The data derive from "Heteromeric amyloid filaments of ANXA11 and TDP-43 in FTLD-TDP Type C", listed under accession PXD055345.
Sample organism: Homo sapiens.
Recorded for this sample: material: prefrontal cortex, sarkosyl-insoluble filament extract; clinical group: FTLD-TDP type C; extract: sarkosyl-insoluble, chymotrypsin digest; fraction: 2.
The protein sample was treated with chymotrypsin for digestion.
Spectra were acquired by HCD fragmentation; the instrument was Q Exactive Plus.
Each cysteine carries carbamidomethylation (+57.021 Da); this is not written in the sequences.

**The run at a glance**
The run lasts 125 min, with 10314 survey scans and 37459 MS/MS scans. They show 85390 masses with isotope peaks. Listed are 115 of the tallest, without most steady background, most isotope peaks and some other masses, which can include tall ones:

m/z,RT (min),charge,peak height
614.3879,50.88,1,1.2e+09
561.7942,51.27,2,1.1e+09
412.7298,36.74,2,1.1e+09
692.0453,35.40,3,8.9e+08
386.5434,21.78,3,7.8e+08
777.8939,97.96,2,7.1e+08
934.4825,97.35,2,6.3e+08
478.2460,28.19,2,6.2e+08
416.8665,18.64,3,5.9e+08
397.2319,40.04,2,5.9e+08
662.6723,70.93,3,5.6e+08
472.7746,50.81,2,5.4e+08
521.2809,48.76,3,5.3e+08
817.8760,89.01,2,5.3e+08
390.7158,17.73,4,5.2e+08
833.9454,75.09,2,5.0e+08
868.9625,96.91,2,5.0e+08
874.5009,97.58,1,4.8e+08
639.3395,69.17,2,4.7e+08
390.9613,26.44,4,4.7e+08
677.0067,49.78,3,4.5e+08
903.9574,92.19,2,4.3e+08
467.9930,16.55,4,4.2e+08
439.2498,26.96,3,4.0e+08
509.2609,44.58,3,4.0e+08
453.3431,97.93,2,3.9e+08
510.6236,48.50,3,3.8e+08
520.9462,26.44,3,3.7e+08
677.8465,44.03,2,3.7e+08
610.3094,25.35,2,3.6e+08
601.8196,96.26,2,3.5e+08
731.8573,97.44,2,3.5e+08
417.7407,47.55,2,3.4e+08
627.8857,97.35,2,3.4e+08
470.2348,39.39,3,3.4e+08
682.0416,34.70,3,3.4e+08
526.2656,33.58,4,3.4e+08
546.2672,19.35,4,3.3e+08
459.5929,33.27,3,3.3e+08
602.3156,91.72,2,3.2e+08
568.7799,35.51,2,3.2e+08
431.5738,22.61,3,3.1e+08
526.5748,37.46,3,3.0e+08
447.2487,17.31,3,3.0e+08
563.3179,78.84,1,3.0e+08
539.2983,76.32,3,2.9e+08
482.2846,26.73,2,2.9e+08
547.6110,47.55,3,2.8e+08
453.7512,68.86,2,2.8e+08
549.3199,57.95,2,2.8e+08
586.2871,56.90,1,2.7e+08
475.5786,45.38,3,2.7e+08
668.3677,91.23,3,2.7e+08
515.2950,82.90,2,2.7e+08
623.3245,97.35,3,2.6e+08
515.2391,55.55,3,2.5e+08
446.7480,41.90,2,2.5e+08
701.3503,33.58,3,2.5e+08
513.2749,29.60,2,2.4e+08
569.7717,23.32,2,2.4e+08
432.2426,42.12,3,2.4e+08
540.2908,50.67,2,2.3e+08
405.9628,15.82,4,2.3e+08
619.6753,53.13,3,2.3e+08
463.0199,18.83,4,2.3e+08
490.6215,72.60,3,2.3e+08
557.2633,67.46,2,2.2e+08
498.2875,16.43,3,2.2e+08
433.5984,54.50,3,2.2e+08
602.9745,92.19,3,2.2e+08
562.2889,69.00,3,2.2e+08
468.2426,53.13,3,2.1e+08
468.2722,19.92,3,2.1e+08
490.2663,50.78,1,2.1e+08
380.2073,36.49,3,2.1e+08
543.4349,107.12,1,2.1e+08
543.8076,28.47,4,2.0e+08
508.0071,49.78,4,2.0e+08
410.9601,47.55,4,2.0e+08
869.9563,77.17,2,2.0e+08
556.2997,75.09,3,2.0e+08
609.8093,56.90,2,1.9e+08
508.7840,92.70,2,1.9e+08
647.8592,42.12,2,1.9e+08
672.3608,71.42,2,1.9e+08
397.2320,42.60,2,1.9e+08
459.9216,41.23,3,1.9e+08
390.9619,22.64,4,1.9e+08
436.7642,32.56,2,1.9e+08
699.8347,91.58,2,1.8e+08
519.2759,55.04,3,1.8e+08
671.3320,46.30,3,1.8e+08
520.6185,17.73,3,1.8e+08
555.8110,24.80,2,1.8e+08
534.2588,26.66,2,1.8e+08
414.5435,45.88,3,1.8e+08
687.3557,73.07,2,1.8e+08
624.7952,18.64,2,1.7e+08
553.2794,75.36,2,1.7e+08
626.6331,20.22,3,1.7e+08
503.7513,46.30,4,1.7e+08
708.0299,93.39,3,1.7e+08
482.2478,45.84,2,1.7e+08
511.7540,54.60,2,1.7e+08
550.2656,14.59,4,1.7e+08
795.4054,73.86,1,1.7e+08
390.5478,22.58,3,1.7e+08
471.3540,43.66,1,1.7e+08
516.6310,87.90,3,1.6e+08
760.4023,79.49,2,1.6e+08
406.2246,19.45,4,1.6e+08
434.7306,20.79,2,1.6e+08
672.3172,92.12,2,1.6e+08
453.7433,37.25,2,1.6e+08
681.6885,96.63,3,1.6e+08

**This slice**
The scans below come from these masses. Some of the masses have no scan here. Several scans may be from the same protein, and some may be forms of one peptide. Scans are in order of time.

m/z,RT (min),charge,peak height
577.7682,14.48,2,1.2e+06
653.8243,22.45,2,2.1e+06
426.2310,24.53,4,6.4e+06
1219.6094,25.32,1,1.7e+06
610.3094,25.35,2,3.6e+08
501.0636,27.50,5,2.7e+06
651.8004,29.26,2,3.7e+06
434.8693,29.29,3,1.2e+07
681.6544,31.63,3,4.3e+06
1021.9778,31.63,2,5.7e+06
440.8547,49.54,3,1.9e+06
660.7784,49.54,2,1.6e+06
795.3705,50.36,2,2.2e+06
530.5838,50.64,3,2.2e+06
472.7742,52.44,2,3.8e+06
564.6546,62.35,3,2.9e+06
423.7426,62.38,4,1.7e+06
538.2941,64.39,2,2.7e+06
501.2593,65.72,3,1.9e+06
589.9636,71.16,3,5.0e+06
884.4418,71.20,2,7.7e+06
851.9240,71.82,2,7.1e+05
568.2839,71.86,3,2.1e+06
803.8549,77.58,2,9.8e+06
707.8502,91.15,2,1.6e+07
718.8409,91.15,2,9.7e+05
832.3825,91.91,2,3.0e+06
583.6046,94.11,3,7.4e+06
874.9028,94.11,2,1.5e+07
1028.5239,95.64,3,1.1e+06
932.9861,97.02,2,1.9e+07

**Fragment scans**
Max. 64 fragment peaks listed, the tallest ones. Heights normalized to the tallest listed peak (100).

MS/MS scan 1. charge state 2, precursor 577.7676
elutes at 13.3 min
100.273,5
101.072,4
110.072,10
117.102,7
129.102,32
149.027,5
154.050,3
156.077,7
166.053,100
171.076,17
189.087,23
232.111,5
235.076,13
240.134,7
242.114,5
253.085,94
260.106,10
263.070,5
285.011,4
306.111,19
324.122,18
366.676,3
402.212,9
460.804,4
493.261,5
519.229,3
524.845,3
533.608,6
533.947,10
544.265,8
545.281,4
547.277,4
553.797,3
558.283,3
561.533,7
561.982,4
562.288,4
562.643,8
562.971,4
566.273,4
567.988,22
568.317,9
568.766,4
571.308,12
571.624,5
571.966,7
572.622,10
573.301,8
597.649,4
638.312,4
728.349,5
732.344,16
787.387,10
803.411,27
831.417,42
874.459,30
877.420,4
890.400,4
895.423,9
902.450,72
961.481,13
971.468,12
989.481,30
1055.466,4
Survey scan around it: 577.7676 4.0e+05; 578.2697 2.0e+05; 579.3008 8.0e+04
Ions assigned: 101.072 is imm(Q), 166.053 is y1, 189.087 is y2-64, 232.111 is a2, 235.076 is y2-18, 253.085 is y2, 260.106 is b2, 306.111 is y3-18, 324.122 is y3, 366.676 is b6^2+, 519.229 is y9-18^2+, 544.265 is b4, 568.766 is precursor-18^2+, 732.344 is b6, 831.417 is b7, 874.459 is a8, 877.420 is y8-18, 895.423 is y8, 902.450 is b8, 961.481 is a9, 971.468 is b9-18, 989.481 is b9, 1055.466 is y9
Match: VCQRSTVASM(ox)
Confidence: secure
Could also be: none close
Protein: Calcium/calmodulin-dependent protein kinase type II subunit beta (CAMK2B, Q13554) (or a close relative)

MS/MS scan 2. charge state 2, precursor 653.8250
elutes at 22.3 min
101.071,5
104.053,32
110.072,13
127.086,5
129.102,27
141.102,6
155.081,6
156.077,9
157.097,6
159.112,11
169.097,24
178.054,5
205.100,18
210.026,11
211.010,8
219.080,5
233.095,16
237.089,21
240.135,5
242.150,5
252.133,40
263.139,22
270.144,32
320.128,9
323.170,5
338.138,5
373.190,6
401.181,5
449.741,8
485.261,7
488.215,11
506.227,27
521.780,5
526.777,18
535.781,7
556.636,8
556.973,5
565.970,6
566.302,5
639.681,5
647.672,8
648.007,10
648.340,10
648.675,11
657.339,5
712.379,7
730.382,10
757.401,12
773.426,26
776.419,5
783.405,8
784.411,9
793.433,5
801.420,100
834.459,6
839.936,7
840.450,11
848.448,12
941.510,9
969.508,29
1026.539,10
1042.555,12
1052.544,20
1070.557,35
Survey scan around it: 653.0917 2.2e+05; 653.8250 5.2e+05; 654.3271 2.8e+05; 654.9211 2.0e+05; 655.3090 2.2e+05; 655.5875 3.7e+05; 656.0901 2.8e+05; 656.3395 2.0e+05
Ions assigned: 101.071 is imm(Q), 104.053 is imm(M), 129.102 is internal-VG-28, 157.097 is internal-VG, 159.112 is a2, 169.097 is b2-18, 205.100 is internal-TM-28, 219.080 is y2-18, 233.095 is internal-TM, 237.089 is y2, 240.135 is internal-APA, 252.133 is internal-TAP-18, 270.144 is internal-TAP, 320.128 is y3-18, 338.138 is y3, 401.181 is internal-PATM, 449.741 is b9^2+, 485.261 is b10^2+, 488.215 is y5-18, 506.227 is y5, 526.777 is b11-18^2+, 535.781 is b11^2+, 712.379 is b7-18, 730.382 is b7, 773.426 is a8, 783.405 is b8-18, 801.420 is b8, 941.510 is a10, 969.508 is b10, 1042.555 is a11, 1052.544 is b11-18, 1070.557 is b11
Match: SVGRQTTAPATMS
Confidence: probable
Could also be: none close
Protein: Calcium/calmodulin-dependent protein kinase type II subunit beta (CAMK2B, Q13554)

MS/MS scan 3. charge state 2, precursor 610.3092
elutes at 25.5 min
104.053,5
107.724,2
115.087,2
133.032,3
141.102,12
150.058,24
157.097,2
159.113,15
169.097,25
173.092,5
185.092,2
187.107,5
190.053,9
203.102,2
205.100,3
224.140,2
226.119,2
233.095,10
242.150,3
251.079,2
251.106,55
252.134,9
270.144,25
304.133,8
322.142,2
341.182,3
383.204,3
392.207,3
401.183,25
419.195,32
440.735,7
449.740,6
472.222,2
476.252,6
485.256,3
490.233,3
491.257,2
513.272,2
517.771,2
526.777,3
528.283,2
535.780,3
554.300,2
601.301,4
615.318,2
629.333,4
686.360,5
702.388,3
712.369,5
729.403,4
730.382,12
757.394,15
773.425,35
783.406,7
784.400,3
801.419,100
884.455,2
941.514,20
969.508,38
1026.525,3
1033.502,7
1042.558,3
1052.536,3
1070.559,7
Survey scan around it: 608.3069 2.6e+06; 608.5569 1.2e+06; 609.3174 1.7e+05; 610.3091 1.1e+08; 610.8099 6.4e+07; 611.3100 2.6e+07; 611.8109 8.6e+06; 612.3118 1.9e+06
Relative to scan 2, the neutral mass is about 87.03 Da lighter. Recurring here: that scan's b7, b8, b9^2+, b10, b10^2+, b11 and b11^2+. Shifted by that mass: that scan's y2 to 150.058 (y1 here), y3 to 251.106 (y2 here), y5 to 419.195 (y4 here).
Ions assigned: 104.053 is imm(M), 150.058 is y1, 157.097 is internal-VG, 159.113 is a2, 169.097 is b2-18, 173.092 is internal-TA, 185.092 is internal-TT-18, 187.107 is b2, 203.102 is internal-TT, 226.119 is b3-18, 233.095 is y2-18, 251.106 is y2, 252.134 is internal-TAP-18, 270.144 is internal-TAP, 304.133 is y3-18, 322.142 is y3, 341.182 is internal-TAPA, 383.204 is b4-17, 392.207 is b8-18^2+, 401.183 is y4-18, 419.195 is y4, 440.735 is b9-18^2+, 449.740 is b9^2+, 472.222 is y5-18, 476.252 is b10-18^2+, 485.256 is b10^2+, 490.233 is y5, 526.777 is b11-18^2+, 528.283 is b5, 535.780 is b11^2+, 601.301 is precursor-18^2+, 629.333 is b6, 702.388 is a7, 712.369 is b7-18, 730.382 is b7, 773.425 is a8, 783.406 is b8-18, 784.400 is b8-17, 801.419 is b8, 941.514 is a10, 969.508 is b10, 1033.502 is y10, 1042.558 is a11, 1052.536 is b11-18, 1070.559 is b11
Match: SVGRQTTAPATM
Confidence: secure
Could also be: none close
Protein: Calcium/calmodulin-dependent protein kinase type II subunit beta (CAMK2B, Q13554)

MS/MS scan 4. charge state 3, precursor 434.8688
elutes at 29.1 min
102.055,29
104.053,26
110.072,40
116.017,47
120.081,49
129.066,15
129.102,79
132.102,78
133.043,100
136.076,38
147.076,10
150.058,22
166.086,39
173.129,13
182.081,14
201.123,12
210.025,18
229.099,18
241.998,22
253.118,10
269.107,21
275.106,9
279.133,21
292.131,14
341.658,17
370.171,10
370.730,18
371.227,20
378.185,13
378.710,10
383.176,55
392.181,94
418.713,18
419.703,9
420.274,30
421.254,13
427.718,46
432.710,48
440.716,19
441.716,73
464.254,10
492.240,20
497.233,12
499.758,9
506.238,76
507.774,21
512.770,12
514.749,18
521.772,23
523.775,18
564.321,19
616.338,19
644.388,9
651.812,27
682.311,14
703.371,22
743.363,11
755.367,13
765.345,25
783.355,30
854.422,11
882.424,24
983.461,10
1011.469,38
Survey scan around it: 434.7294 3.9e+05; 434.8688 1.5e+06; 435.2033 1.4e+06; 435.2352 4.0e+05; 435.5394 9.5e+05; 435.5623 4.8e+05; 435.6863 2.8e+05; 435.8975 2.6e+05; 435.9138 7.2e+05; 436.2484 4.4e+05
Ions assigned: 102.055 is imm(E), 104.053 is imm(M), 110.072 is imm(H), 132.102 is y1, 133.043 is imm(C(cam)), 269.107 is b2, 292.131 is y2, 341.658 is b5^2+, 383.176 is b6-18^2+, 392.181 is b6^2+, 432.710 is b7-18^2+, 441.716 is b7^2+, 497.233 is b8-18^2+, 506.238 is b8^2+, 682.311 is b5, 755.367 is a6, 765.345 is b6-18, 783.355 is b6, 882.424 is b7, 1011.469 is b8
Match: MHRQETVECL
Confidence: secure
Could also be: none close
Protein: Calcium/calmodulin-dependent protein kinase type II subunit beta (CAMK2B, Q13554) (or a close relative)

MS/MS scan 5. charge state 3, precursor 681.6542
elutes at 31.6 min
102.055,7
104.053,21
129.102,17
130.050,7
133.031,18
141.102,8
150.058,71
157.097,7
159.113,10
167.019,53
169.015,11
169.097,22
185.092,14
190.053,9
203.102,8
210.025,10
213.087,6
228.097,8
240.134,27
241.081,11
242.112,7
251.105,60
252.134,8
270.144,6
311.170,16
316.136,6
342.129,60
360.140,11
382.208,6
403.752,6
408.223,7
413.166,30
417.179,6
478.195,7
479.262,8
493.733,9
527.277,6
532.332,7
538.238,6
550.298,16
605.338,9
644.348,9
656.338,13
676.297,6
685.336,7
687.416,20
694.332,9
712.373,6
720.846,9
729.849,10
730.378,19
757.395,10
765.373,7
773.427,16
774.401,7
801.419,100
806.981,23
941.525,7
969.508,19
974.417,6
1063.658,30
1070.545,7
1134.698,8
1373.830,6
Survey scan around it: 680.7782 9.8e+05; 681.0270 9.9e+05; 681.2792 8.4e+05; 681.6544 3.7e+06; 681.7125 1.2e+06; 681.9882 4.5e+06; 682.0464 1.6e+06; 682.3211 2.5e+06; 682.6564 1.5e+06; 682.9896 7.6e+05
Relative to scan 2, this peptide measures about 736.31 Da heavier. The peaks in common include scan 2's b7, b8 and b10.
Ions assigned: 104.053 is imm(M), 150.058 is y1, 159.113 is a2, 169.097 is b2-18, 240.134 is internal-APA, 251.105 is y2, 252.134 is internal-TAP-18, 270.144 is internal-TAP, 417.179 is internal-PATM(ox), 478.195 is y5-18, 694.332 is b14-18^2+, 712.373 is b7-18, 729.849 is b15-18^2+, 730.378 is b7, 765.373 is b16-18^2+, 773.427 is a8, 801.419 is b8, 969.508 is b10
Match: SVGRQTTAPATM(ox)STAASGTTM
Confidence: probable
Could also be: none close
Protein: Calcium/calmodulin-dependent protein kinase type II subunit beta (CAMK2B, Q13554)

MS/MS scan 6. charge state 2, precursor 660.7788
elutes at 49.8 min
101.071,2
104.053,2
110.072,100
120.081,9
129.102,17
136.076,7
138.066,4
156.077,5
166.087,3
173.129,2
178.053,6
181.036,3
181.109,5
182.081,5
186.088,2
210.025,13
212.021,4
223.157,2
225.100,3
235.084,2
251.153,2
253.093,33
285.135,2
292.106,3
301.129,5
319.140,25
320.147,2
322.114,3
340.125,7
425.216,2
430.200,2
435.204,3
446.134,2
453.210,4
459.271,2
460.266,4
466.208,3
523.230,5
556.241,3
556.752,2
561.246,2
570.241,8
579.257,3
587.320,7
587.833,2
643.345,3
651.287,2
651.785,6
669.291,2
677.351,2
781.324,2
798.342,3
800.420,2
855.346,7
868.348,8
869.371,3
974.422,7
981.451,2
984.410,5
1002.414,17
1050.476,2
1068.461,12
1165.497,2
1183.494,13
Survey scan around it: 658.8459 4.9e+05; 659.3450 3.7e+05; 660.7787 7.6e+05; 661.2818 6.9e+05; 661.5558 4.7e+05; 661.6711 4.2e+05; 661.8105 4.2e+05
Ions assigned: 110.072 is imm(H), 120.081 is imm(F), 136.076 is imm(Y), 182.081 is y1, 225.100 is a2, 235.084 is b2-18, 253.093 is b2, 285.135 is internal-FH, 301.129 is y2-18, 319.140 is y2, 322.114 is b3-18, 340.125 is b3, 425.216 is a4, 453.210 is b4, 466.208 is y3, 523.230 is y4, 570.241 is b10^2+, 669.291 is b6, 855.346 is b8, 868.348 is y7, 974.422 is a9, 984.410 is b9-18, 1002.414 is b9, 1068.461 is y9, 1183.494 is y10
Match: HDSISEEGFHY
Confidence: secure
Could also be: none close
Protein: Calcium/calmodulin-dependent protein kinase type II subunit beta (CAMK2B, Q13554) (or a close relative)

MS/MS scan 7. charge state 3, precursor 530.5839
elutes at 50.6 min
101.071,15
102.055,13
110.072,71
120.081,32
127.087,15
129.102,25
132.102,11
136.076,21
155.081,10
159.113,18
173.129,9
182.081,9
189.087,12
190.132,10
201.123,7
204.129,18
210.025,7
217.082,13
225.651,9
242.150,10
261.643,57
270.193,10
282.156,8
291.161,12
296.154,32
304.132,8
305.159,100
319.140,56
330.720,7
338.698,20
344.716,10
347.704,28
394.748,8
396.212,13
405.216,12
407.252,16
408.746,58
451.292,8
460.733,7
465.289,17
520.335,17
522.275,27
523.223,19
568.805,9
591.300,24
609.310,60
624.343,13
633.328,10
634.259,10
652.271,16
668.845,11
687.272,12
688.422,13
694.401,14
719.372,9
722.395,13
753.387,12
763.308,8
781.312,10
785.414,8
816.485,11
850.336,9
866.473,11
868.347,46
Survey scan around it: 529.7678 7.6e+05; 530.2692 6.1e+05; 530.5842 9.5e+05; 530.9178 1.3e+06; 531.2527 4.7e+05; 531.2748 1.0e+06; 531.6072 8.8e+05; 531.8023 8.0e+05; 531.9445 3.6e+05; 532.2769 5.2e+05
Compared with scan 6, the neutral mass is about 269.19 Da heavier. Shared peaks include scan 6's y1, y2 and y7. Shifted by that mass: that scan's b2 to 522.275 (b4 here), b3 to 609.310 (b5 here), b4 to 722.395 (b6 here).
Ions assigned: 102.055 is imm(E), 110.072 is imm(H), 120.081 is imm(F), 127.087 is b2-17^2+, 136.076 is imm(Y), 173.129 is internal-SI-28, 182.081 is y1, 189.087 is internal-SE-28, 201.123 is internal-SI, 204.129 is b3^2+, 217.082 is internal-SE, 261.643 is b4^2+, 270.193 is b2, 296.154 is b5-18^2+, 305.159 is b5^2+, 319.140 is y2, 396.212 is b7-18^2+, 405.216 is b7^2+, 407.252 is b3, 460.733 is b8-18^2+, 522.275 is b4, 591.300 is b5-18, 609.310 is b5, 634.259 is y5-18, 652.271 is y5, 694.401 is a6, 722.395 is b6, 763.308 is y6-18, 781.312 is y6, 850.336 is y7-18, 868.347 is y7
Match: RLHDSISEEGFHY
Confidence: secure
Could also be: none close
Protein: Calcium/calmodulin-dependent protein kinase type II subunit beta (CAMK2B, Q13554) (or a close relative)

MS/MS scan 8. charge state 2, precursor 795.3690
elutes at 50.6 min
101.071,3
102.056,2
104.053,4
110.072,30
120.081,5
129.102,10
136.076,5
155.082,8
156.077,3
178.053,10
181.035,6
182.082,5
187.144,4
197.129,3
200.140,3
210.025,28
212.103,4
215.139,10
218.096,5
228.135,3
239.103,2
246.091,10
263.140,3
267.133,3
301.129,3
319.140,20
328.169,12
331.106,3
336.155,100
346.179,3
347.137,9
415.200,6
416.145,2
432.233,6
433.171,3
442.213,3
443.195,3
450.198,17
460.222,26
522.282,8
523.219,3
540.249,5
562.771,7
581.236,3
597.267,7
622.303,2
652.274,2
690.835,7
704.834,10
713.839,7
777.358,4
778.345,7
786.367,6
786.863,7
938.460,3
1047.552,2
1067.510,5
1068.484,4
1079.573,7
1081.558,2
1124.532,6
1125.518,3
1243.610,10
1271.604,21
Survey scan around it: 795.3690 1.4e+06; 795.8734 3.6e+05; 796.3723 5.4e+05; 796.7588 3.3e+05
The same neutral mass as scan 7, in a different charge state and at about the same time. Shared peaks include that scan's b4, y1, y2 and y5.
Ions assigned: 102.056 is imm(E), 110.072 is imm(H), 120.081 is imm(F), 136.076 is imm(Y), 182.082 is y1, 301.129 is y2-18, 319.140 is y2, 522.282 is b4, 562.771 is b10^2+, 652.274 is y5, 704.834 is b12^2+, 786.367 is precursor-18^2+, 786.863 is precursor-17^2+, 1067.510 is b9, 1124.532 is b10, 1243.610 is a11, 1271.604 is b11
Match: RLHDSISEEGFHY
Confidence: secure
Could also be: none close
Protein: Calcium/calmodulin-dependent protein kinase type II subunit beta (CAMK2B, Q13554) (or a close relative)

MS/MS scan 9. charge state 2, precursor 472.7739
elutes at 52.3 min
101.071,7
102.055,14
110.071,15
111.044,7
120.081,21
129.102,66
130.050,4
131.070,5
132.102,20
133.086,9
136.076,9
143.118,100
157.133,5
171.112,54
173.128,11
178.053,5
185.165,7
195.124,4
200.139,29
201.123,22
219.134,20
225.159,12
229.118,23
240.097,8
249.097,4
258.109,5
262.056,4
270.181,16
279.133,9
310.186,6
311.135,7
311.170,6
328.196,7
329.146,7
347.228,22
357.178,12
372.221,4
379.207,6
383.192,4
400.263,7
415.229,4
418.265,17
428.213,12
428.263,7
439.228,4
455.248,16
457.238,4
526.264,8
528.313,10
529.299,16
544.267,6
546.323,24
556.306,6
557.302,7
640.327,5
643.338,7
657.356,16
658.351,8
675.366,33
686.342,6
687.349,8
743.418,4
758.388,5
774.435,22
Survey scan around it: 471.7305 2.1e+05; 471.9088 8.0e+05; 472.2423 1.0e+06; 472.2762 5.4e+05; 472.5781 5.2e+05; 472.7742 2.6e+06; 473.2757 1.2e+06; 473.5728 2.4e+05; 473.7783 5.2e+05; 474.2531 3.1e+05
Ions assigned: 101.071 is imm(Q), 102.055 is imm(E), 132.102 is y1, 143.118 is a2, 171.112 is b2, 200.139 is internal-AK, 201.123 is y2-18, 219.134 is y2, 229.118 is internal-VE, 240.097 is internal-EQ-18, 258.109 is internal-EQ, 270.181 is b3, 311.135 is internal-EQA-18, 328.196 is internal-QAK, 329.146 is internal-EQA, 347.228 is y3, 357.178 is internal-VEQ, 379.207 is y7-17^2+, 415.229 is internal-QAKS, 418.265 is y4, 428.213 is internal-VEQA, 457.238 is internal-EQAK, 528.313 is y5-18, 529.299 is y5-17, 546.323 is y5, 657.356 is y6-18, 675.366 is y6, 774.435 is y7
Match: GLVEQAKSL
Confidence: secure
Could also be: none close
Protein: Calcium/calmodulin-dependent protein kinase type II subunit beta (CAMK2B, Q13554)

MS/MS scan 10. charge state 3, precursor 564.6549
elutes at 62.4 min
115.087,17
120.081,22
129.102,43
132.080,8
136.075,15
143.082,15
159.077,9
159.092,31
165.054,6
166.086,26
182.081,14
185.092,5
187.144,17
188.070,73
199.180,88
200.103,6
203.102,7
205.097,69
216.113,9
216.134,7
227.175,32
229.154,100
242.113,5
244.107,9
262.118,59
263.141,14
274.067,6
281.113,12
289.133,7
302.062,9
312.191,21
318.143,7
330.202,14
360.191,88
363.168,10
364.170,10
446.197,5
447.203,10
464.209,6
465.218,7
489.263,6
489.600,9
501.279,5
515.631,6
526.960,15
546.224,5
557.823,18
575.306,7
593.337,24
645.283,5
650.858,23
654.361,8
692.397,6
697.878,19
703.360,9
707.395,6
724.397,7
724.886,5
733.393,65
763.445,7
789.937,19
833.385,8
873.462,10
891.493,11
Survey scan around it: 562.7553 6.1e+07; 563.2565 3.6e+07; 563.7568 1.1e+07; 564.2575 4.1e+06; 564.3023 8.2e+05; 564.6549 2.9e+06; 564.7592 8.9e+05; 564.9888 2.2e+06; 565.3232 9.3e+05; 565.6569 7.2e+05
Ions assigned: 120.081 is imm(F), 166.086 is y1, 199.180 is a2, 200.103 is internal-GAA, 227.175 is b2, 281.113 is y2, 447.203 is internal-ASKC, 489.263 is y14^3+, 489.600 is y14^3+ M+1, 526.960 is y15^3+, 654.361 is y12^2+, 692.397 is y6, 697.878 is y13^2+, 724.397 is y14-18^2+, 724.886 is y14-17^2+, 733.393 is y14^2+, 789.937 is y15^2+, 891.493 is y9
Match: LLASKCKGAAVKLADF
Confidence: secure
Could also be: none close
Protein: Calcium/calmodulin-dependent protein kinase type II subunit beta (CAMK2B, Q13554) (or a close relative)

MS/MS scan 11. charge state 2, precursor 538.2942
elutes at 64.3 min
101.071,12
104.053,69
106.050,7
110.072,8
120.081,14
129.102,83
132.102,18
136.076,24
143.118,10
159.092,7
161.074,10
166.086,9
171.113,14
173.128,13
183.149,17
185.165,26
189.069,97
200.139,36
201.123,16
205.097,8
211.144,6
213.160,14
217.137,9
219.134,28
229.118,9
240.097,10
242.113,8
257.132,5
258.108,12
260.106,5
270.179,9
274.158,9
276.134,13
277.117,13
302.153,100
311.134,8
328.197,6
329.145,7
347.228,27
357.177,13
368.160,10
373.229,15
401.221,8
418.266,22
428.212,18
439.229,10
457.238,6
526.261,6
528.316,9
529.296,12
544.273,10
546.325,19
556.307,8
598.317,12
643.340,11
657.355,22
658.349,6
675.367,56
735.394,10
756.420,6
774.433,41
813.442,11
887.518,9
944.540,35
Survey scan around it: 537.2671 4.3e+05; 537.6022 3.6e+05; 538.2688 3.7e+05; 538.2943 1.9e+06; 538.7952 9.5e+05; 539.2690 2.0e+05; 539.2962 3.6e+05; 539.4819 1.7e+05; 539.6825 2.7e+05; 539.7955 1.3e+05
Relative to scan 9, the neutral mass is about 131.04 Da heavier. The peaks in common include that scan's y1, y2, y3, y4, y5, y6 and y7. Shifted by that mass: scan 9's b2 to 302.153 (b3 here), b3 to 401.221 (b4 here).
Ions assigned: 101.071 is imm(Q), 104.053 is imm(M), 132.102 is y1, 143.118 is internal-GL-28, 161.074 is a2, 171.113 is internal-GL, 185.165 is internal-LV-28, 189.069 is b2, 200.139 is internal-AK, 201.123 is y2-18, 213.160 is internal-LV, 219.134 is y2, 229.118 is internal-VE, 240.097 is internal-EQ-18, 258.108 is internal-EQ, 270.179 is internal-GLV, 274.158 is a3, 302.153 is b3, 311.134 is internal-EQA-18, 328.197 is internal-QAK, 329.145 is internal-EQA, 347.228 is y3, 357.177 is internal-VEQ, 373.229 is a4, 401.221 is b4, 418.266 is y4, 428.212 is internal-VEQA, 457.238 is internal-EQAK, 528.316 is y5-18, 546.325 is y5, 657.355 is y6-18, 675.367 is y6, 756.420 is y7-18, 774.433 is y7, 887.518 is y8, 944.540 is y9
Match: MGLVEQAKSL
Confidence: secure
Could also be: none close
Protein: Calcium/calmodulin-dependent protein kinase type II subunit beta (CAMK2B, Q13554)

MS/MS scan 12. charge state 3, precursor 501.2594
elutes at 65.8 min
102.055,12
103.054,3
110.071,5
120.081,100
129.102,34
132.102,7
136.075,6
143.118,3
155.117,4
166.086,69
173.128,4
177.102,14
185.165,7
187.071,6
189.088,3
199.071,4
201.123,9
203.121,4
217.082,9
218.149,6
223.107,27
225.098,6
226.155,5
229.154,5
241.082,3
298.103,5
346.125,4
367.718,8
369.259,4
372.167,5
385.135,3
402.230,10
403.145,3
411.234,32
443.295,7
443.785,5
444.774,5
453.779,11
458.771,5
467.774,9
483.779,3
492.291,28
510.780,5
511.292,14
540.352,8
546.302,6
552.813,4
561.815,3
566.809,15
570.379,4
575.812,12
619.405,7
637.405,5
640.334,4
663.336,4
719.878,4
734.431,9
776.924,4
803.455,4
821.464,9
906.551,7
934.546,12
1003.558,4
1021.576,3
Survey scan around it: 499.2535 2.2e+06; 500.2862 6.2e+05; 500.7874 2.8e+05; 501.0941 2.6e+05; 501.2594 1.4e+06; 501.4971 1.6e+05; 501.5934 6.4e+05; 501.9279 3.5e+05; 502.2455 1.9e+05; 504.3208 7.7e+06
Ions assigned: 102.055 is imm(E), 110.071 is imm(H), 120.081 is imm(F), 166.086 is y1, 173.128 is internal-SI-28, 185.165 is a2, 187.071 is internal-EG, 189.088 is internal-SE-28, 199.071 is internal-SE-18, 201.123 is internal-SI, 217.082 is internal-SE, 223.107 is y2, 346.125 is internal-SEE, 367.718 is b6^2+, 369.259 is b3, 402.230 is b7-18^2+, 403.145 is internal-SEEG, 411.234 is b7^2+, 458.771 is b8-18^2+, 467.774 is b8^2+, 511.292 is b9^2+, 566.809 is b10-18^2+, 575.812 is b10^2+, 619.405 is b5, 640.334 is b11^2+, 734.431 is b6, 803.455 is b7-18, 821.464 is b7, 906.551 is a8, 934.546 is b8, 1003.558 is b9-18, 1021.576 is b9
Match: IVRLHDSISEEGF
Confidence: secure
Could also be: none close
Protein: Calcium/calmodulin-dependent protein kinase type II subunit beta (CAMK2B, Q13554) (or a close relative)

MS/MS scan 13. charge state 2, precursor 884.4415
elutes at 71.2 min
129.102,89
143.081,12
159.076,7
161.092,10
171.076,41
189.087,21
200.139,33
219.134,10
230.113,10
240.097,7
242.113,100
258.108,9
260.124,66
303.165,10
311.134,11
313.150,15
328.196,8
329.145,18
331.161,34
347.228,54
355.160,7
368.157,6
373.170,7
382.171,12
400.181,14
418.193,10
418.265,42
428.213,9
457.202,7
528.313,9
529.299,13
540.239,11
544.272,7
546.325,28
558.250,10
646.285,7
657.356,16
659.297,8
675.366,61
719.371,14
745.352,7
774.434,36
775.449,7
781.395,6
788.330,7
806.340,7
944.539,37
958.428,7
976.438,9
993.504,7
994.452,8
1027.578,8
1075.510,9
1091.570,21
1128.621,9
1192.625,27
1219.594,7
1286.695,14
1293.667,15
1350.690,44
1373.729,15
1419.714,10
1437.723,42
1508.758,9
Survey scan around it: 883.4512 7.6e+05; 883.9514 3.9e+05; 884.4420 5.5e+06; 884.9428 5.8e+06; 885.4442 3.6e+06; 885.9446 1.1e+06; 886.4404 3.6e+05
Relative to scan 11, the neutral mass is about 692.29 Da heavier. Shared peaks include that scan's y2, y3, y4, y5, y6, y7 and y9. Moved by the same mass: scan 11's b3 to 994.452 (b11 here).
Ions assigned: 143.081 is internal-AA, 159.076 is internal-AS, 161.092 is a2, 171.076 is b2-18, 189.087 is b2, 200.139 is internal-AK, 219.134 is y2, 230.113 is internal-AAS, 240.097 is internal-EQ-18, 242.113 is b3-18, 258.108 is internal-EQ, 260.124 is b3, 303.165 is a4, 311.134 is internal-EQA-18, 313.150 is b4-18, 328.196 is internal-QAK, 329.145 is internal-EQA, 331.161 is b4, 347.228 is y3, 400.181 is b5-18, 418.193 is b5, 418.265 is y4, 428.213 is internal-VEQA, 457.202 is b6-18, 528.313 is y5-18, 529.299 is y5-17, 546.325 is y5, 558.250 is b7-18, 657.356 is y6-18, 659.297 is b8-18, 675.366 is y6, 719.371 is y14^2+, 774.434 is y7, 781.395 is y16-18^2+, 806.340 is b9-18, 944.539 is y9, 976.438 is b11-18, 994.452 is b11, 1027.578 is y10-64, 1075.510 is b12-18, 1091.570 is y10, 1128.621 is y11-64, 1192.625 is y11, 1286.695 is y13-64, 1293.667 is y12, 1350.690 is y13, 1373.729 is y14-64, 1419.714 is y14-18, 1437.723 is y14, 1508.758 is y15
Match: STAASGTTM(ox)GLVEQAKSL
Confidence: secure
Could also be: none close
Protein: Calcium/calmodulin-dependent protein kinase type II subunit beta (CAMK2B, Q13554)

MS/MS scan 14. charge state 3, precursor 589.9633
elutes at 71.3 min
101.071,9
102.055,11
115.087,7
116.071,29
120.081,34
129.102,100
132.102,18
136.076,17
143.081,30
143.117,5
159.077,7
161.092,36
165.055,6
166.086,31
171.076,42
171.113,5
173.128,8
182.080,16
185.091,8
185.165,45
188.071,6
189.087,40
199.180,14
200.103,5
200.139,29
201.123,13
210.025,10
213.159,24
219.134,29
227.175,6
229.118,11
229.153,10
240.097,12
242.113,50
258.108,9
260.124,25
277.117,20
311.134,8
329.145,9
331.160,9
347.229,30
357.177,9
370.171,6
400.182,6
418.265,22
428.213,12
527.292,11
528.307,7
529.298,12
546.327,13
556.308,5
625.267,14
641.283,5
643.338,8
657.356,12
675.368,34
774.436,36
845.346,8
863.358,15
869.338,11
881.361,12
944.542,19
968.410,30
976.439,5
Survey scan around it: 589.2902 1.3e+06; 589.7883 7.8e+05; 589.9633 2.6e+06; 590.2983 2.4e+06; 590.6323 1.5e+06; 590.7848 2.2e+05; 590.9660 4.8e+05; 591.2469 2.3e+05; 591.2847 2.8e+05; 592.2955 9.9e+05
Same neutral mass as scan 13, at another charge and at about the same time. Shared peaks include that scan's b4, y2, y3, y4, y5, y6, y7 and y9.
Ions assigned: 101.071 is imm(Q), 102.055 is imm(E), 115.087 is internal-AA-28, 132.102 is y1, 143.081 is internal-AA, 143.117 is internal-GL-28, 159.077 is internal-AS, 161.092 is a2, 171.076 is b2-18, 171.113 is internal-GL, 185.165 is internal-LV-28, 189.087 is b2, 200.103 is internal-QA, 200.139 is internal-AK, 201.123 is y2-18, 213.159 is internal-LV, 219.134 is y2, 229.118 is internal-VE, 240.097 is internal-EQ-18, 242.113 is b3-18, 258.108 is internal-EQ, 260.124 is b3, 311.134 is internal-EQA-18, 329.145 is internal-EQA, 331.160 is b4, 347.229 is y3, 357.177 is internal-VEQ, 400.182 is b5-18, 418.265 is y4, 428.213 is internal-VEQA, 529.298 is y5-17, 546.327 is y5, 657.356 is y6-18, 675.368 is y6, 774.436 is y7, 863.358 is b10-18, 881.361 is b10, 944.542 is y9, 976.439 is b11-18
Match: STAASGTTM(ox)GLVEQAKSL
Confidence: secure
Could also be: none close
Protein: Calcium/calmodulin-dependent protein kinase type II subunit beta (CAMK2B, Q13554)

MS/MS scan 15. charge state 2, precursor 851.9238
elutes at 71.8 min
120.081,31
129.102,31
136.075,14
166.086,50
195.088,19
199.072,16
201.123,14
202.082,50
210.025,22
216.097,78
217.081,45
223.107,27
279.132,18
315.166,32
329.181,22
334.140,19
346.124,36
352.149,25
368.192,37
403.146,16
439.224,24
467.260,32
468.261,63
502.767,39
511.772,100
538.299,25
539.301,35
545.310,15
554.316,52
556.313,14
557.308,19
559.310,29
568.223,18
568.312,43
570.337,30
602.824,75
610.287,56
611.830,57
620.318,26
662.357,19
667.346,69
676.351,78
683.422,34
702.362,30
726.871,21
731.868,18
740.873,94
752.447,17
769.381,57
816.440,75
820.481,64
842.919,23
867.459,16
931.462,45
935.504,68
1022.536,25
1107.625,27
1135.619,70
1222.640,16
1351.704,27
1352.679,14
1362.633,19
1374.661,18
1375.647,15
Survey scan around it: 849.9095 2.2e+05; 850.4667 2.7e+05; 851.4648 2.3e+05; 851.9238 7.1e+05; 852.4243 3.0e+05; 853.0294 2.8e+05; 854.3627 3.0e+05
Compared with scan 12, this peptide measures about 201.08 Da heavier. The peaks in common include that scan's y1 and y2. Shifted by that mass, divided by the ion's charge: scan 12's b3 to 570.337 (b5 here), b5 to 820.481 (b7 here), b6 to 935.504 (b8 here), b6^2+ to 468.261 (b8^2+ here), b7 to 1022.536 (b9 here).
Ions assigned: 120.081 is imm(F), 166.086 is y1, 199.072 is internal-SE-18, 201.123 is internal-SI, 202.082 is b2, 217.081 is internal-SE, 223.107 is y2, 315.166 is b3, 334.140 is y3-18, 346.124 is internal-SEE, 352.149 is y3, 403.146 is internal-SEEG, 468.261 is b8^2+, 502.767 is b9-18^2+, 511.772 is b9^2+, 559.310 is b10-18^2+, 568.223 is y5, 568.312 is b10^2+, 570.337 is b5, 602.824 is b11-18^2+, 611.830 is b11^2+, 667.346 is b12-18^2+, 676.351 is b12^2+, 683.422 is b6, 731.868 is b13-18^2+, 740.873 is b13^2+, 769.381 is b14^2+, 820.481 is b7, 842.919 is precursor-18^2+, 935.504 is b8, 1022.536 is b9, 1107.625 is a10, 1135.619 is b10, 1351.704 is b12
Match: SNIVRLHDSISEEGF
Confidence: secure
Could also be: none close
Protein: Calcium/calmodulin-dependent protein kinase type II subunit beta (CAMK2B, Q13554)

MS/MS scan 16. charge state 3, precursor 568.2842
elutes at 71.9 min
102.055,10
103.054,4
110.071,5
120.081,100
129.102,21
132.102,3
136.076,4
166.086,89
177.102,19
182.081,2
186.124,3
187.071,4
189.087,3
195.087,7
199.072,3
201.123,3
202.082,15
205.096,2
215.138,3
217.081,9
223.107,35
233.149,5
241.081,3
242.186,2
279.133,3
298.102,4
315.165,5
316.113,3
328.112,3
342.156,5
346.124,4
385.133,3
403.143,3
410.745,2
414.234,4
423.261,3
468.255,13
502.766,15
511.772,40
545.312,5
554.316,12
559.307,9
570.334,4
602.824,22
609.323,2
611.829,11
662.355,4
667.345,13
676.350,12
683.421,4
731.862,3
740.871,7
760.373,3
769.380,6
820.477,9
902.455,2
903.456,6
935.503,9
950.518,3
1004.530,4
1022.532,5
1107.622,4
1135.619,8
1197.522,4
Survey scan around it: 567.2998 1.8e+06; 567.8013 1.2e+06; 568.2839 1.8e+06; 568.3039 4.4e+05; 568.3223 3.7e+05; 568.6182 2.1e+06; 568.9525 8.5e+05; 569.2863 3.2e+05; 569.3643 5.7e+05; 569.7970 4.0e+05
The same neutral mass as scan 15, in a different charge state and at about the same time. Recurring here: that scan's b9^2+, b10, b11^2+, b12^2+, b13^2+, b14^2+, y1 and y2.
Ions assigned: 102.055 is imm(E), 110.071 is imm(H), 120.081 is imm(F), 166.086 is y1, 187.071 is internal-EG, 189.087 is internal-SE-28, 199.072 is internal-SE-18, 201.123 is internal-SI, 202.082 is b2, 205.096 is y2-18, 217.081 is internal-SE, 223.107 is y2, 298.102 is internal-EEG-18, 315.165 is b3, 316.113 is internal-EEG, 328.112 is internal-SEE-18, 346.124 is internal-SEE, 403.143 is internal-SEEG, 410.745 is b7^2+, 414.234 is b4, 468.255 is b8^2+, 502.766 is b9-18^2+, 511.772 is b9^2+, 559.307 is b10-18^2+, 570.334 is b5, 602.824 is b11-18^2+, 611.829 is b11^2+, 667.345 is b12-18^2+, 676.350 is b12^2+, 683.421 is b6, 731.862 is b13-18^2+, 740.871 is b13^2+, 760.373 is b14-18^2+, 769.380 is b14^2+, 820.477 is b7, 935.503 is b8, 1004.530 is b9-18, 1022.532 is b9, 1107.622 is a10, 1135.619 is b10
Match: SNIVRLHDSISEEGF
Confidence: secure
Could also be: none close
Protein: Calcium/calmodulin-dependent protein kinase type II subunit beta (CAMK2B, Q13554)

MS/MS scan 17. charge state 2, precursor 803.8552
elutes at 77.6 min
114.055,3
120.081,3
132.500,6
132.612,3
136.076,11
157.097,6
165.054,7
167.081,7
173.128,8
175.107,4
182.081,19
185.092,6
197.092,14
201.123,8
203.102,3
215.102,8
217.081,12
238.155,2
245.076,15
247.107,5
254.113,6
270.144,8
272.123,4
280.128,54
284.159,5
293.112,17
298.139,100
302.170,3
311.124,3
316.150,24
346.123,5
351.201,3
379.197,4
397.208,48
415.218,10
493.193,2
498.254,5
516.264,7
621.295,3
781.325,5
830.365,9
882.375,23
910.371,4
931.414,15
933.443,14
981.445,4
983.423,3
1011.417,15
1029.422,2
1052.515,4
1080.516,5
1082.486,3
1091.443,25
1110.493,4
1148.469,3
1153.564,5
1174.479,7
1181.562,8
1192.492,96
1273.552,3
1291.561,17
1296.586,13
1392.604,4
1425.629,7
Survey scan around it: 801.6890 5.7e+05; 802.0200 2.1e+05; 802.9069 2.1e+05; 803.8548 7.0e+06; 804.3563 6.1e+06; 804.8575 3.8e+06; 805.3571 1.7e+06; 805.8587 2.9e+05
Ions assigned: 114.055 is b1, 120.081 is imm(F), 136.076 is imm(Y), 173.128 is internal-TV-28, 175.107 is internal-TT-28, 182.081 is y1, 185.092 is internal-TT-18, 197.092 is b2-18, 201.123 is internal-TV, 203.102 is internal-TT, 215.102 is b2, 217.081 is internal-TD, 245.076 is internal-DE, 284.159 is internal-TTV-18, 293.112 is y2-18, 298.139 is b3-18, 302.170 is internal-TTV, 311.124 is y2, 316.150 is b3, 346.123 is internal-TDE, 397.208 is b4-18, 415.218 is b4, 493.193 is internal-FTDE, 498.254 is b5-18, 516.264 is b5, 830.365 is y6, 931.414 is y7, 933.443 is b8, 1052.515 is a9, 1080.516 is b9, 1091.443 is y8, 1153.564 is a10, 1174.479 is y9-18, 1181.562 is b10, 1192.492 is y9, 1273.552 is y10-18, 1291.561 is y10, 1296.586 is b11, 1392.604 is y11, 1425.629 is b12
Match: (ac)-ATTVTCTRFTDEY
Confidence: secure
Could also be: none close
Protein: Calcium/calmodulin-dependent protein kinase type II subunit beta (CAMK2B, Q13554)

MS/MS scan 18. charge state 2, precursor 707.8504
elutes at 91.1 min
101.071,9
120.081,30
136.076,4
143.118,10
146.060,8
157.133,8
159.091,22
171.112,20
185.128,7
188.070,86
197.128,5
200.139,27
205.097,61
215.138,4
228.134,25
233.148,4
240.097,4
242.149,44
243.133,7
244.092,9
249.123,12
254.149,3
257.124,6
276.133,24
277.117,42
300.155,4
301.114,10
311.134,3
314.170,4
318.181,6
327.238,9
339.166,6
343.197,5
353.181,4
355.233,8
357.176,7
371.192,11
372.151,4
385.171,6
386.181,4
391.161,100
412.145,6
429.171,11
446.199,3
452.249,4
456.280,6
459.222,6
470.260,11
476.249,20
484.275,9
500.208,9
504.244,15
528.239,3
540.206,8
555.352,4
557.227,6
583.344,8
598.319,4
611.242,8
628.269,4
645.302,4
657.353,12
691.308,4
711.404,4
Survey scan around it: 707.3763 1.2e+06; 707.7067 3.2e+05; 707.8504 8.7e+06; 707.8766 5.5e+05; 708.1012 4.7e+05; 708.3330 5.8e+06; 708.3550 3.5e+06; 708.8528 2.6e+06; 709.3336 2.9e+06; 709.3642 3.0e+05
Ions assigned: 101.071 is imm(Q), 143.118 is a2, 159.091 is imm(W), 171.112 is b2, 205.097 is y1, 242.149 is b3, 276.133 is y2, 301.114 is internal-QGD, 314.170 is internal-AIE, 327.238 is a4, 339.166 is internal-EVQ-18, 355.233 is b4, 357.176 is internal-EVQ, 372.151 is internal-DQQ, 386.181 is y3-18, 429.171 is internal-QGDQ, 456.280 is a5, 470.260 is internal-IEVQ, 484.275 is b5, 555.352 is a6, 583.344 is b6, 711.404 is b7
Match: GLAIEVQGDQQAW
Confidence: secure
Could also be: none close
Protein: Calcium/calmodulin-dependent protein kinase type II subunit beta (CAMK2B, Q13554) (or a close relative)

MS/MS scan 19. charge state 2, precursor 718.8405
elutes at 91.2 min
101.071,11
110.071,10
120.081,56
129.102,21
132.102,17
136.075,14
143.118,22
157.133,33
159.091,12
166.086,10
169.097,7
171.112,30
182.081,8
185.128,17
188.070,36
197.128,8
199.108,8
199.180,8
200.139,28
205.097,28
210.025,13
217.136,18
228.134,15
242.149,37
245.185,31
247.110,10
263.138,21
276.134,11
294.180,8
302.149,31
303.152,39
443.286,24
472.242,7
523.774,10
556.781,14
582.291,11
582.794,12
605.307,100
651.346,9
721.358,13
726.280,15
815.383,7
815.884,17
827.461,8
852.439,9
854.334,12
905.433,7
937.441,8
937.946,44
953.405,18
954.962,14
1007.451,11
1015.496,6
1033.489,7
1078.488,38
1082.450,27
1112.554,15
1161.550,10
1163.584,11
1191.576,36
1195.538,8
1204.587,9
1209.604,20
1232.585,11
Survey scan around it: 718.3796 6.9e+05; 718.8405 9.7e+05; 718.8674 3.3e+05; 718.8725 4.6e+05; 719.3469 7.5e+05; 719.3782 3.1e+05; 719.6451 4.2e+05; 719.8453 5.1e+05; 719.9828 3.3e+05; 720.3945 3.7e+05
Against scan 18, this peptide measures about 21.98 Da heavier. Recurring here: that scan's b2, b3, y1 and y2.
Ions assigned: 101.071 is imm(Q), 143.118 is a2, 159.091 is imm(W), 171.112 is b2, 205.097 is y1, 242.149 is b3, 276.134 is y2, 726.280 is y6, 854.334 is y7, 905.433 is b9, 953.405 is y8, 1033.489 is b10, 1082.450 is y9, 1161.550 is b11, 1195.538 is y10, 1204.587 is a12, 1232.585 is b12
Match: GLAIEVQGDQQAW, carrying a sodium ion in place of a proton (+21.982 Da) at an undetermined site
Confidence: probable
Could also be: none close
Protein: Calcium/calmodulin-dependent protein kinase type II subunit beta (CAMK2B, Q13554) (or a close relative)

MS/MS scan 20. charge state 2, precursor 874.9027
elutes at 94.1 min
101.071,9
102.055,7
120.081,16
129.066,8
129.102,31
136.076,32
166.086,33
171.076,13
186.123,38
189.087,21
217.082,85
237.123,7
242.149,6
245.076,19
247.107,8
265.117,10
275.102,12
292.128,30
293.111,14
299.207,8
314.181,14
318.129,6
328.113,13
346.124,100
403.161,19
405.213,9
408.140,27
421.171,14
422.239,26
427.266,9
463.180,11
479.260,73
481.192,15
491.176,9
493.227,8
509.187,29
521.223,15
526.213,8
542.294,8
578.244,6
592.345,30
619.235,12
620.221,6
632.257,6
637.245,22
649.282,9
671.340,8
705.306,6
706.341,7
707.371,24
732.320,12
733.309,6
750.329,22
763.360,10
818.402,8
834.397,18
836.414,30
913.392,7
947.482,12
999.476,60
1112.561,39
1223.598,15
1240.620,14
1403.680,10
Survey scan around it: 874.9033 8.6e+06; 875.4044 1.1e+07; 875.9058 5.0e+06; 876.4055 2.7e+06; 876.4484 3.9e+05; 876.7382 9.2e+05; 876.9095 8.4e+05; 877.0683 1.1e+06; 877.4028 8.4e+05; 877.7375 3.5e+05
Ions assigned: 101.071 is imm(Q), 102.055 is imm(E), 120.081 is imm(F), 129.066 is internal-GA, 136.076 is imm(Y), 166.086 is y1, 186.123 is internal-GK, 189.087 is a2, 217.082 is b2, 237.123 is y2, 242.149 is internal-QL, 245.076 is internal-DE, 265.117 is internal-EY-28, 275.102 is internal-EY-18, 292.128 is internal-YQ, 293.111 is internal-EY, 299.207 is internal-IGK, 314.181 is internal-GKGA, 318.129 is a3, 328.113 is b3-18, 346.124 is b3, 403.161 is internal-EYQ-18, 405.213 is y4-17, 408.140 is internal-DEY, 421.171 is internal-EYQ, 422.239 is y4, 479.260 is y5, 481.192 is a4, 491.176 is b4-18, 509.187 is b4, 521.223 is internal-LYED, 592.345 is y6, 619.235 is b5-18, 620.221 is b5-17, 637.245 is b5, 707.371 is y7, 732.320 is b6-18, 733.309 is b6-17, 750.329 is b6, 818.402 is y8-18, 836.414 is y8, 913.392 is b7, 999.476 is y9, 1112.561 is y10, 1223.598 is y11-17, 1240.620 is y11, 1403.680 is y12
Match: TDEYQLYEDIGKGAF
Confidence: secure
Could also be: none close
Protein: Calcium/calmodulin-dependent protein kinase type II subunit beta (CAMK2B, Q13554)

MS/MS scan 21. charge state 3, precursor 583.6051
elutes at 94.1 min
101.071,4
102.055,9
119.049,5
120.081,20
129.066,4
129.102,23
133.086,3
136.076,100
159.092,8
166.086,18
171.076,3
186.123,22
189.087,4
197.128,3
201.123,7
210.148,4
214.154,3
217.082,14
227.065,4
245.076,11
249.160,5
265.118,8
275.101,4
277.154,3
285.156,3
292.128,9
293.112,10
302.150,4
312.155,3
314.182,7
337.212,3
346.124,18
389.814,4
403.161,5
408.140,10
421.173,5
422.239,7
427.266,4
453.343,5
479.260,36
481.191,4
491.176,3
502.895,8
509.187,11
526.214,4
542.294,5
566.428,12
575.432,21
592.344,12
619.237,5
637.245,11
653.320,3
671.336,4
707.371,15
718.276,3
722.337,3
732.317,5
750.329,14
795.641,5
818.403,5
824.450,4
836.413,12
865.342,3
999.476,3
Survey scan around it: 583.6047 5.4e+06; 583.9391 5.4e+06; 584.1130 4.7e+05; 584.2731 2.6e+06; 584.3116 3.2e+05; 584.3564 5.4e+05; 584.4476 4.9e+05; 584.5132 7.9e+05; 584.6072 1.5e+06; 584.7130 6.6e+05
The same neutral mass as scan 20, in a different charge state and at about the same time. Recurring here: that scan's b6, y1, y4, y5, y6, y7, y8 and y9.
Ions assigned: 101.071 is imm(Q), 102.055 is imm(E), 120.081 is imm(F), 129.066 is internal-GA, 136.076 is imm(Y), 166.086 is y1, 186.123 is internal-GK, 189.087 is a2, 217.082 is b2, 227.065 is internal-DE-18, 245.076 is internal-DE, 249.160 is internal-LY-28, 265.118 is internal-EY-28, 275.101 is internal-EY-18, 277.154 is internal-LY, 292.128 is internal-YQ, 293.112 is internal-EY, 314.182 is internal-GKGA, 346.124 is b3, 403.161 is internal-EYQ-18, 408.140 is internal-DEY, 421.173 is internal-EYQ, 422.239 is y4, 479.260 is y5, 481.191 is a4, 491.176 is b4-18, 509.187 is b4, 592.344 is y6, 619.237 is b5-18, 637.245 is b5, 707.371 is y7, 722.337 is a6, 732.317 is b6-18, 750.329 is b6, 818.403 is y8-18, 836.413 is y8, 999.476 is y9
Match: TDEYQLYEDIGKGAF
Confidence: secure
Could also be: none close
Protein: Calcium/calmodulin-dependent protein kinase type II subunit beta (CAMK2B, Q13554)

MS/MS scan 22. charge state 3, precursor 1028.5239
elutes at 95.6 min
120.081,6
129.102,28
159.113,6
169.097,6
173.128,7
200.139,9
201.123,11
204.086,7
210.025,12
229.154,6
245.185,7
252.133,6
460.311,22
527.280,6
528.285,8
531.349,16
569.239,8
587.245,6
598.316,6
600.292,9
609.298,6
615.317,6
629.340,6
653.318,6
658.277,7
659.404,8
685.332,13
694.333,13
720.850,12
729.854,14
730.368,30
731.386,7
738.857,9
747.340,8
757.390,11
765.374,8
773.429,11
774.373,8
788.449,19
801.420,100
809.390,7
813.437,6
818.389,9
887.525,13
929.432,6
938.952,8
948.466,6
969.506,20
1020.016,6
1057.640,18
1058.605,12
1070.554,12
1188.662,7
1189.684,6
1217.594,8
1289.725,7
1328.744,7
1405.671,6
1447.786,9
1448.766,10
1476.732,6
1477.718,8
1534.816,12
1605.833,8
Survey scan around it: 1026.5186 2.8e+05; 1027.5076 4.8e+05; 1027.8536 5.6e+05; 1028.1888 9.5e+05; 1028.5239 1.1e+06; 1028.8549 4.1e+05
Ions assigned: 159.113 is a2, 169.097 is b2-18, 173.128 is internal-SL-28, 200.139 is internal-AK, 201.123 is internal-SL, 245.185 is y2, 460.311 is y4, 528.285 is b5, 531.349 is y5, 600.292 is b12-18^2+, 609.298 is b12^2+, 629.340 is b6, 659.404 is y6, 694.333 is b14-18^2+, 729.854 is b15-18^2+, 738.857 is b15^2+, 765.374 is b16-18^2+, 773.429 is a8, 774.373 is b16^2+, 788.449 is y7, 801.420 is b8, 809.390 is b17-17^2+, 887.525 is y8, 938.952 is b20-17^2+, 969.506 is b10, 1057.640 is y10, 1070.554 is b11, 1188.662 is y11, 1217.594 is b12, 1289.725 is y12, 1405.671 is b14, 1447.786 is y14, 1476.732 is b15, 1534.816 is y15, 1605.833 is y16
Match: SVGRQTTAPATM(ox)STAASGTTMGLVEQAKSLL with an M+2 precursor
Confidence: secure
Could also be: none close
Protein: Calcium/calmodulin-dependent protein kinase type II subunit beta (CAMK2B, Q13554)

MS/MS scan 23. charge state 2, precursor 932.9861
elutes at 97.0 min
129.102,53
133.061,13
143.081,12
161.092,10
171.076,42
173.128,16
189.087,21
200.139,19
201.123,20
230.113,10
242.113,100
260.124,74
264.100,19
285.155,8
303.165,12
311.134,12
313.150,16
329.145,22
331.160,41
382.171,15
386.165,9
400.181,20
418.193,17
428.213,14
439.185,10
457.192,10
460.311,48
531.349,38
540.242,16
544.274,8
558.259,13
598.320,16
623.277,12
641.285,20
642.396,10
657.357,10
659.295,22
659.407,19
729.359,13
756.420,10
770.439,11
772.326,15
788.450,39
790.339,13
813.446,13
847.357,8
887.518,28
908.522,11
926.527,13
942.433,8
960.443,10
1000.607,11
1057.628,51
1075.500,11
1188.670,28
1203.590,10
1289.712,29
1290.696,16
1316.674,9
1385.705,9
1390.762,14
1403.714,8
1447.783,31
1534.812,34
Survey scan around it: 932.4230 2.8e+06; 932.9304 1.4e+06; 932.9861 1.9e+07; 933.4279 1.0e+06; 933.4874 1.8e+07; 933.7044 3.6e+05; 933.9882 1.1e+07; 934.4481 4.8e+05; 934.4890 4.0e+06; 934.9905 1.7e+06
Against scan 13, this peptide measures about 97.09 Da heavier. The peaks in common include scan 13's b2, b3, b4 and b5. Shifted by that mass: scan 13's y10 to 1188.670 (y11 here), y11 to 1289.712 (y12 here), y12 to 1390.762 (y13 here), y13 to 1447.783 (y14 here), y14 to 1534.812 (y15 here).
Ions assigned: 143.081 is internal-AA, 161.092 is a2, 171.076 is b2-18, 173.128 is internal-SL-28, 189.087 is b2, 200.139 is internal-AK, 201.123 is internal-SL, 230.113 is internal-AAS, 242.113 is b3-18, 260.124 is b3, 303.165 is a4, 311.134 is internal-EQA-18, 313.150 is b4-18, 329.145 is internal-EQA, 331.160 is b4, 400.181 is b5-18, 418.193 is b5, 428.213 is internal-VEQA, 460.311 is y4, 531.349 is y5, 659.295 is b8-18, 659.407 is y6, 770.439 is y7-18, 788.450 is y7, 790.339 is b9-18, 847.357 is b10-18, 887.518 is y8, 960.443 is b11-18, 1000.607 is y9, 1057.628 is y10, 1188.670 is y11, 1289.712 is y12, 1390.762 is y13, 1447.783 is y14, 1534.812 is y15
Match: STAASGTTMGLVEQAKSLL
Confidence: secure
Could also be: none close
Protein: Calcium/calmodulin-dependent protein kinase type II subunit beta (CAMK2B, Q13554)

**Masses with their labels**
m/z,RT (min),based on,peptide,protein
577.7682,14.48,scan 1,VCQRSTVASM(ox),CAMK2B (or a close relative)
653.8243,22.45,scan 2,SVGRQTTAPATMS,CAMK2B
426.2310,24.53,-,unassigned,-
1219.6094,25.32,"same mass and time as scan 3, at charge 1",SVGRQTTAPATM,CAMK2B
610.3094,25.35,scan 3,SVGRQTTAPATM,CAMK2B
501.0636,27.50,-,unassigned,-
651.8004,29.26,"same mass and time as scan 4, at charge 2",MHRQETVECL,CAMK2B (or a close relative)
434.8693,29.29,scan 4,MHRQETVECL,CAMK2B (or a close relative)
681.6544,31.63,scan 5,SVGRQTTAPATM(ox)STAASGTTM,CAMK2B
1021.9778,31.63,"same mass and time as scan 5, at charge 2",SVGRQTTAPATM(ox)STAASGTTM,CAMK2B
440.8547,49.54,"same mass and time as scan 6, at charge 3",HDSISEEGFHY,CAMK2B (or a close relative)
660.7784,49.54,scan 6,HDSISEEGFHY,CAMK2B (or a close relative)
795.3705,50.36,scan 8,RLHDSISEEGFHY,CAMK2B (or a close relative)
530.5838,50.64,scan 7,RLHDSISEEGFHY,CAMK2B (or a close relative)
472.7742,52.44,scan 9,GLVEQAKSL,CAMK2B
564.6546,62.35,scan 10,LLASKCKGAAVKLADF,CAMK2B (or a close relative)
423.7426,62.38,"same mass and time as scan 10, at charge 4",LLASKCKGAAVKLADF,CAMK2B (or a close relative)
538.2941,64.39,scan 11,MGLVEQAKSL,CAMK2B
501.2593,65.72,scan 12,IVRLHDSISEEGF,CAMK2B (or a close relative)
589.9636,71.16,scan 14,STAASGTTM(ox)GLVEQAKSL,CAMK2B
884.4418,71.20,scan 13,STAASGTTM(ox)GLVEQAKSL,CAMK2B
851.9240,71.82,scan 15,SNIVRLHDSISEEGF,CAMK2B
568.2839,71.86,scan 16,SNIVRLHDSISEEGF,CAMK2B
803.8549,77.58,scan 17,(ac)-ATTVTCTRFTDEY,CAMK2B
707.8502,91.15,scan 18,GLAIEVQGDQQAW,CAMK2B (or a close relative)
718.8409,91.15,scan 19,GLAIEVQGDQQAW with a sodium ion in place of a proton (+21.982 Da) (unlocalised),CAMK2B (or a close relative)
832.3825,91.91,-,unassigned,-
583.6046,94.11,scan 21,TDEYQLYEDIGKGAF,CAMK2B
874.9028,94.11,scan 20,TDEYQLYEDIGKGAF,CAMK2B
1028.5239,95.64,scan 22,SVGRQTTAPATM(ox)STAASGTTMGLVEQAKSLL with an M+2 precursor,CAMK2B
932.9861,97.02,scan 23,STAASGTTMGLVEQAKSLL,CAMK2B

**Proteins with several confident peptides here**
- Scans 1, 2, 3, 4, 5, 6, 7, 8, 9, 10, 11, 12, 13, 14, 15, 16, 17, 18, 19, 20, 21, 22 and 23: 18 peptides of Calcium/calmodulin-dependent protein kinase type II subunit beta (CAMK2B, Q13554). These scans cover residues 2-25, 71-87, 143-171, 272-291 and 315-345 of its 666 residues. 7 of the peptides could also come from a close relative.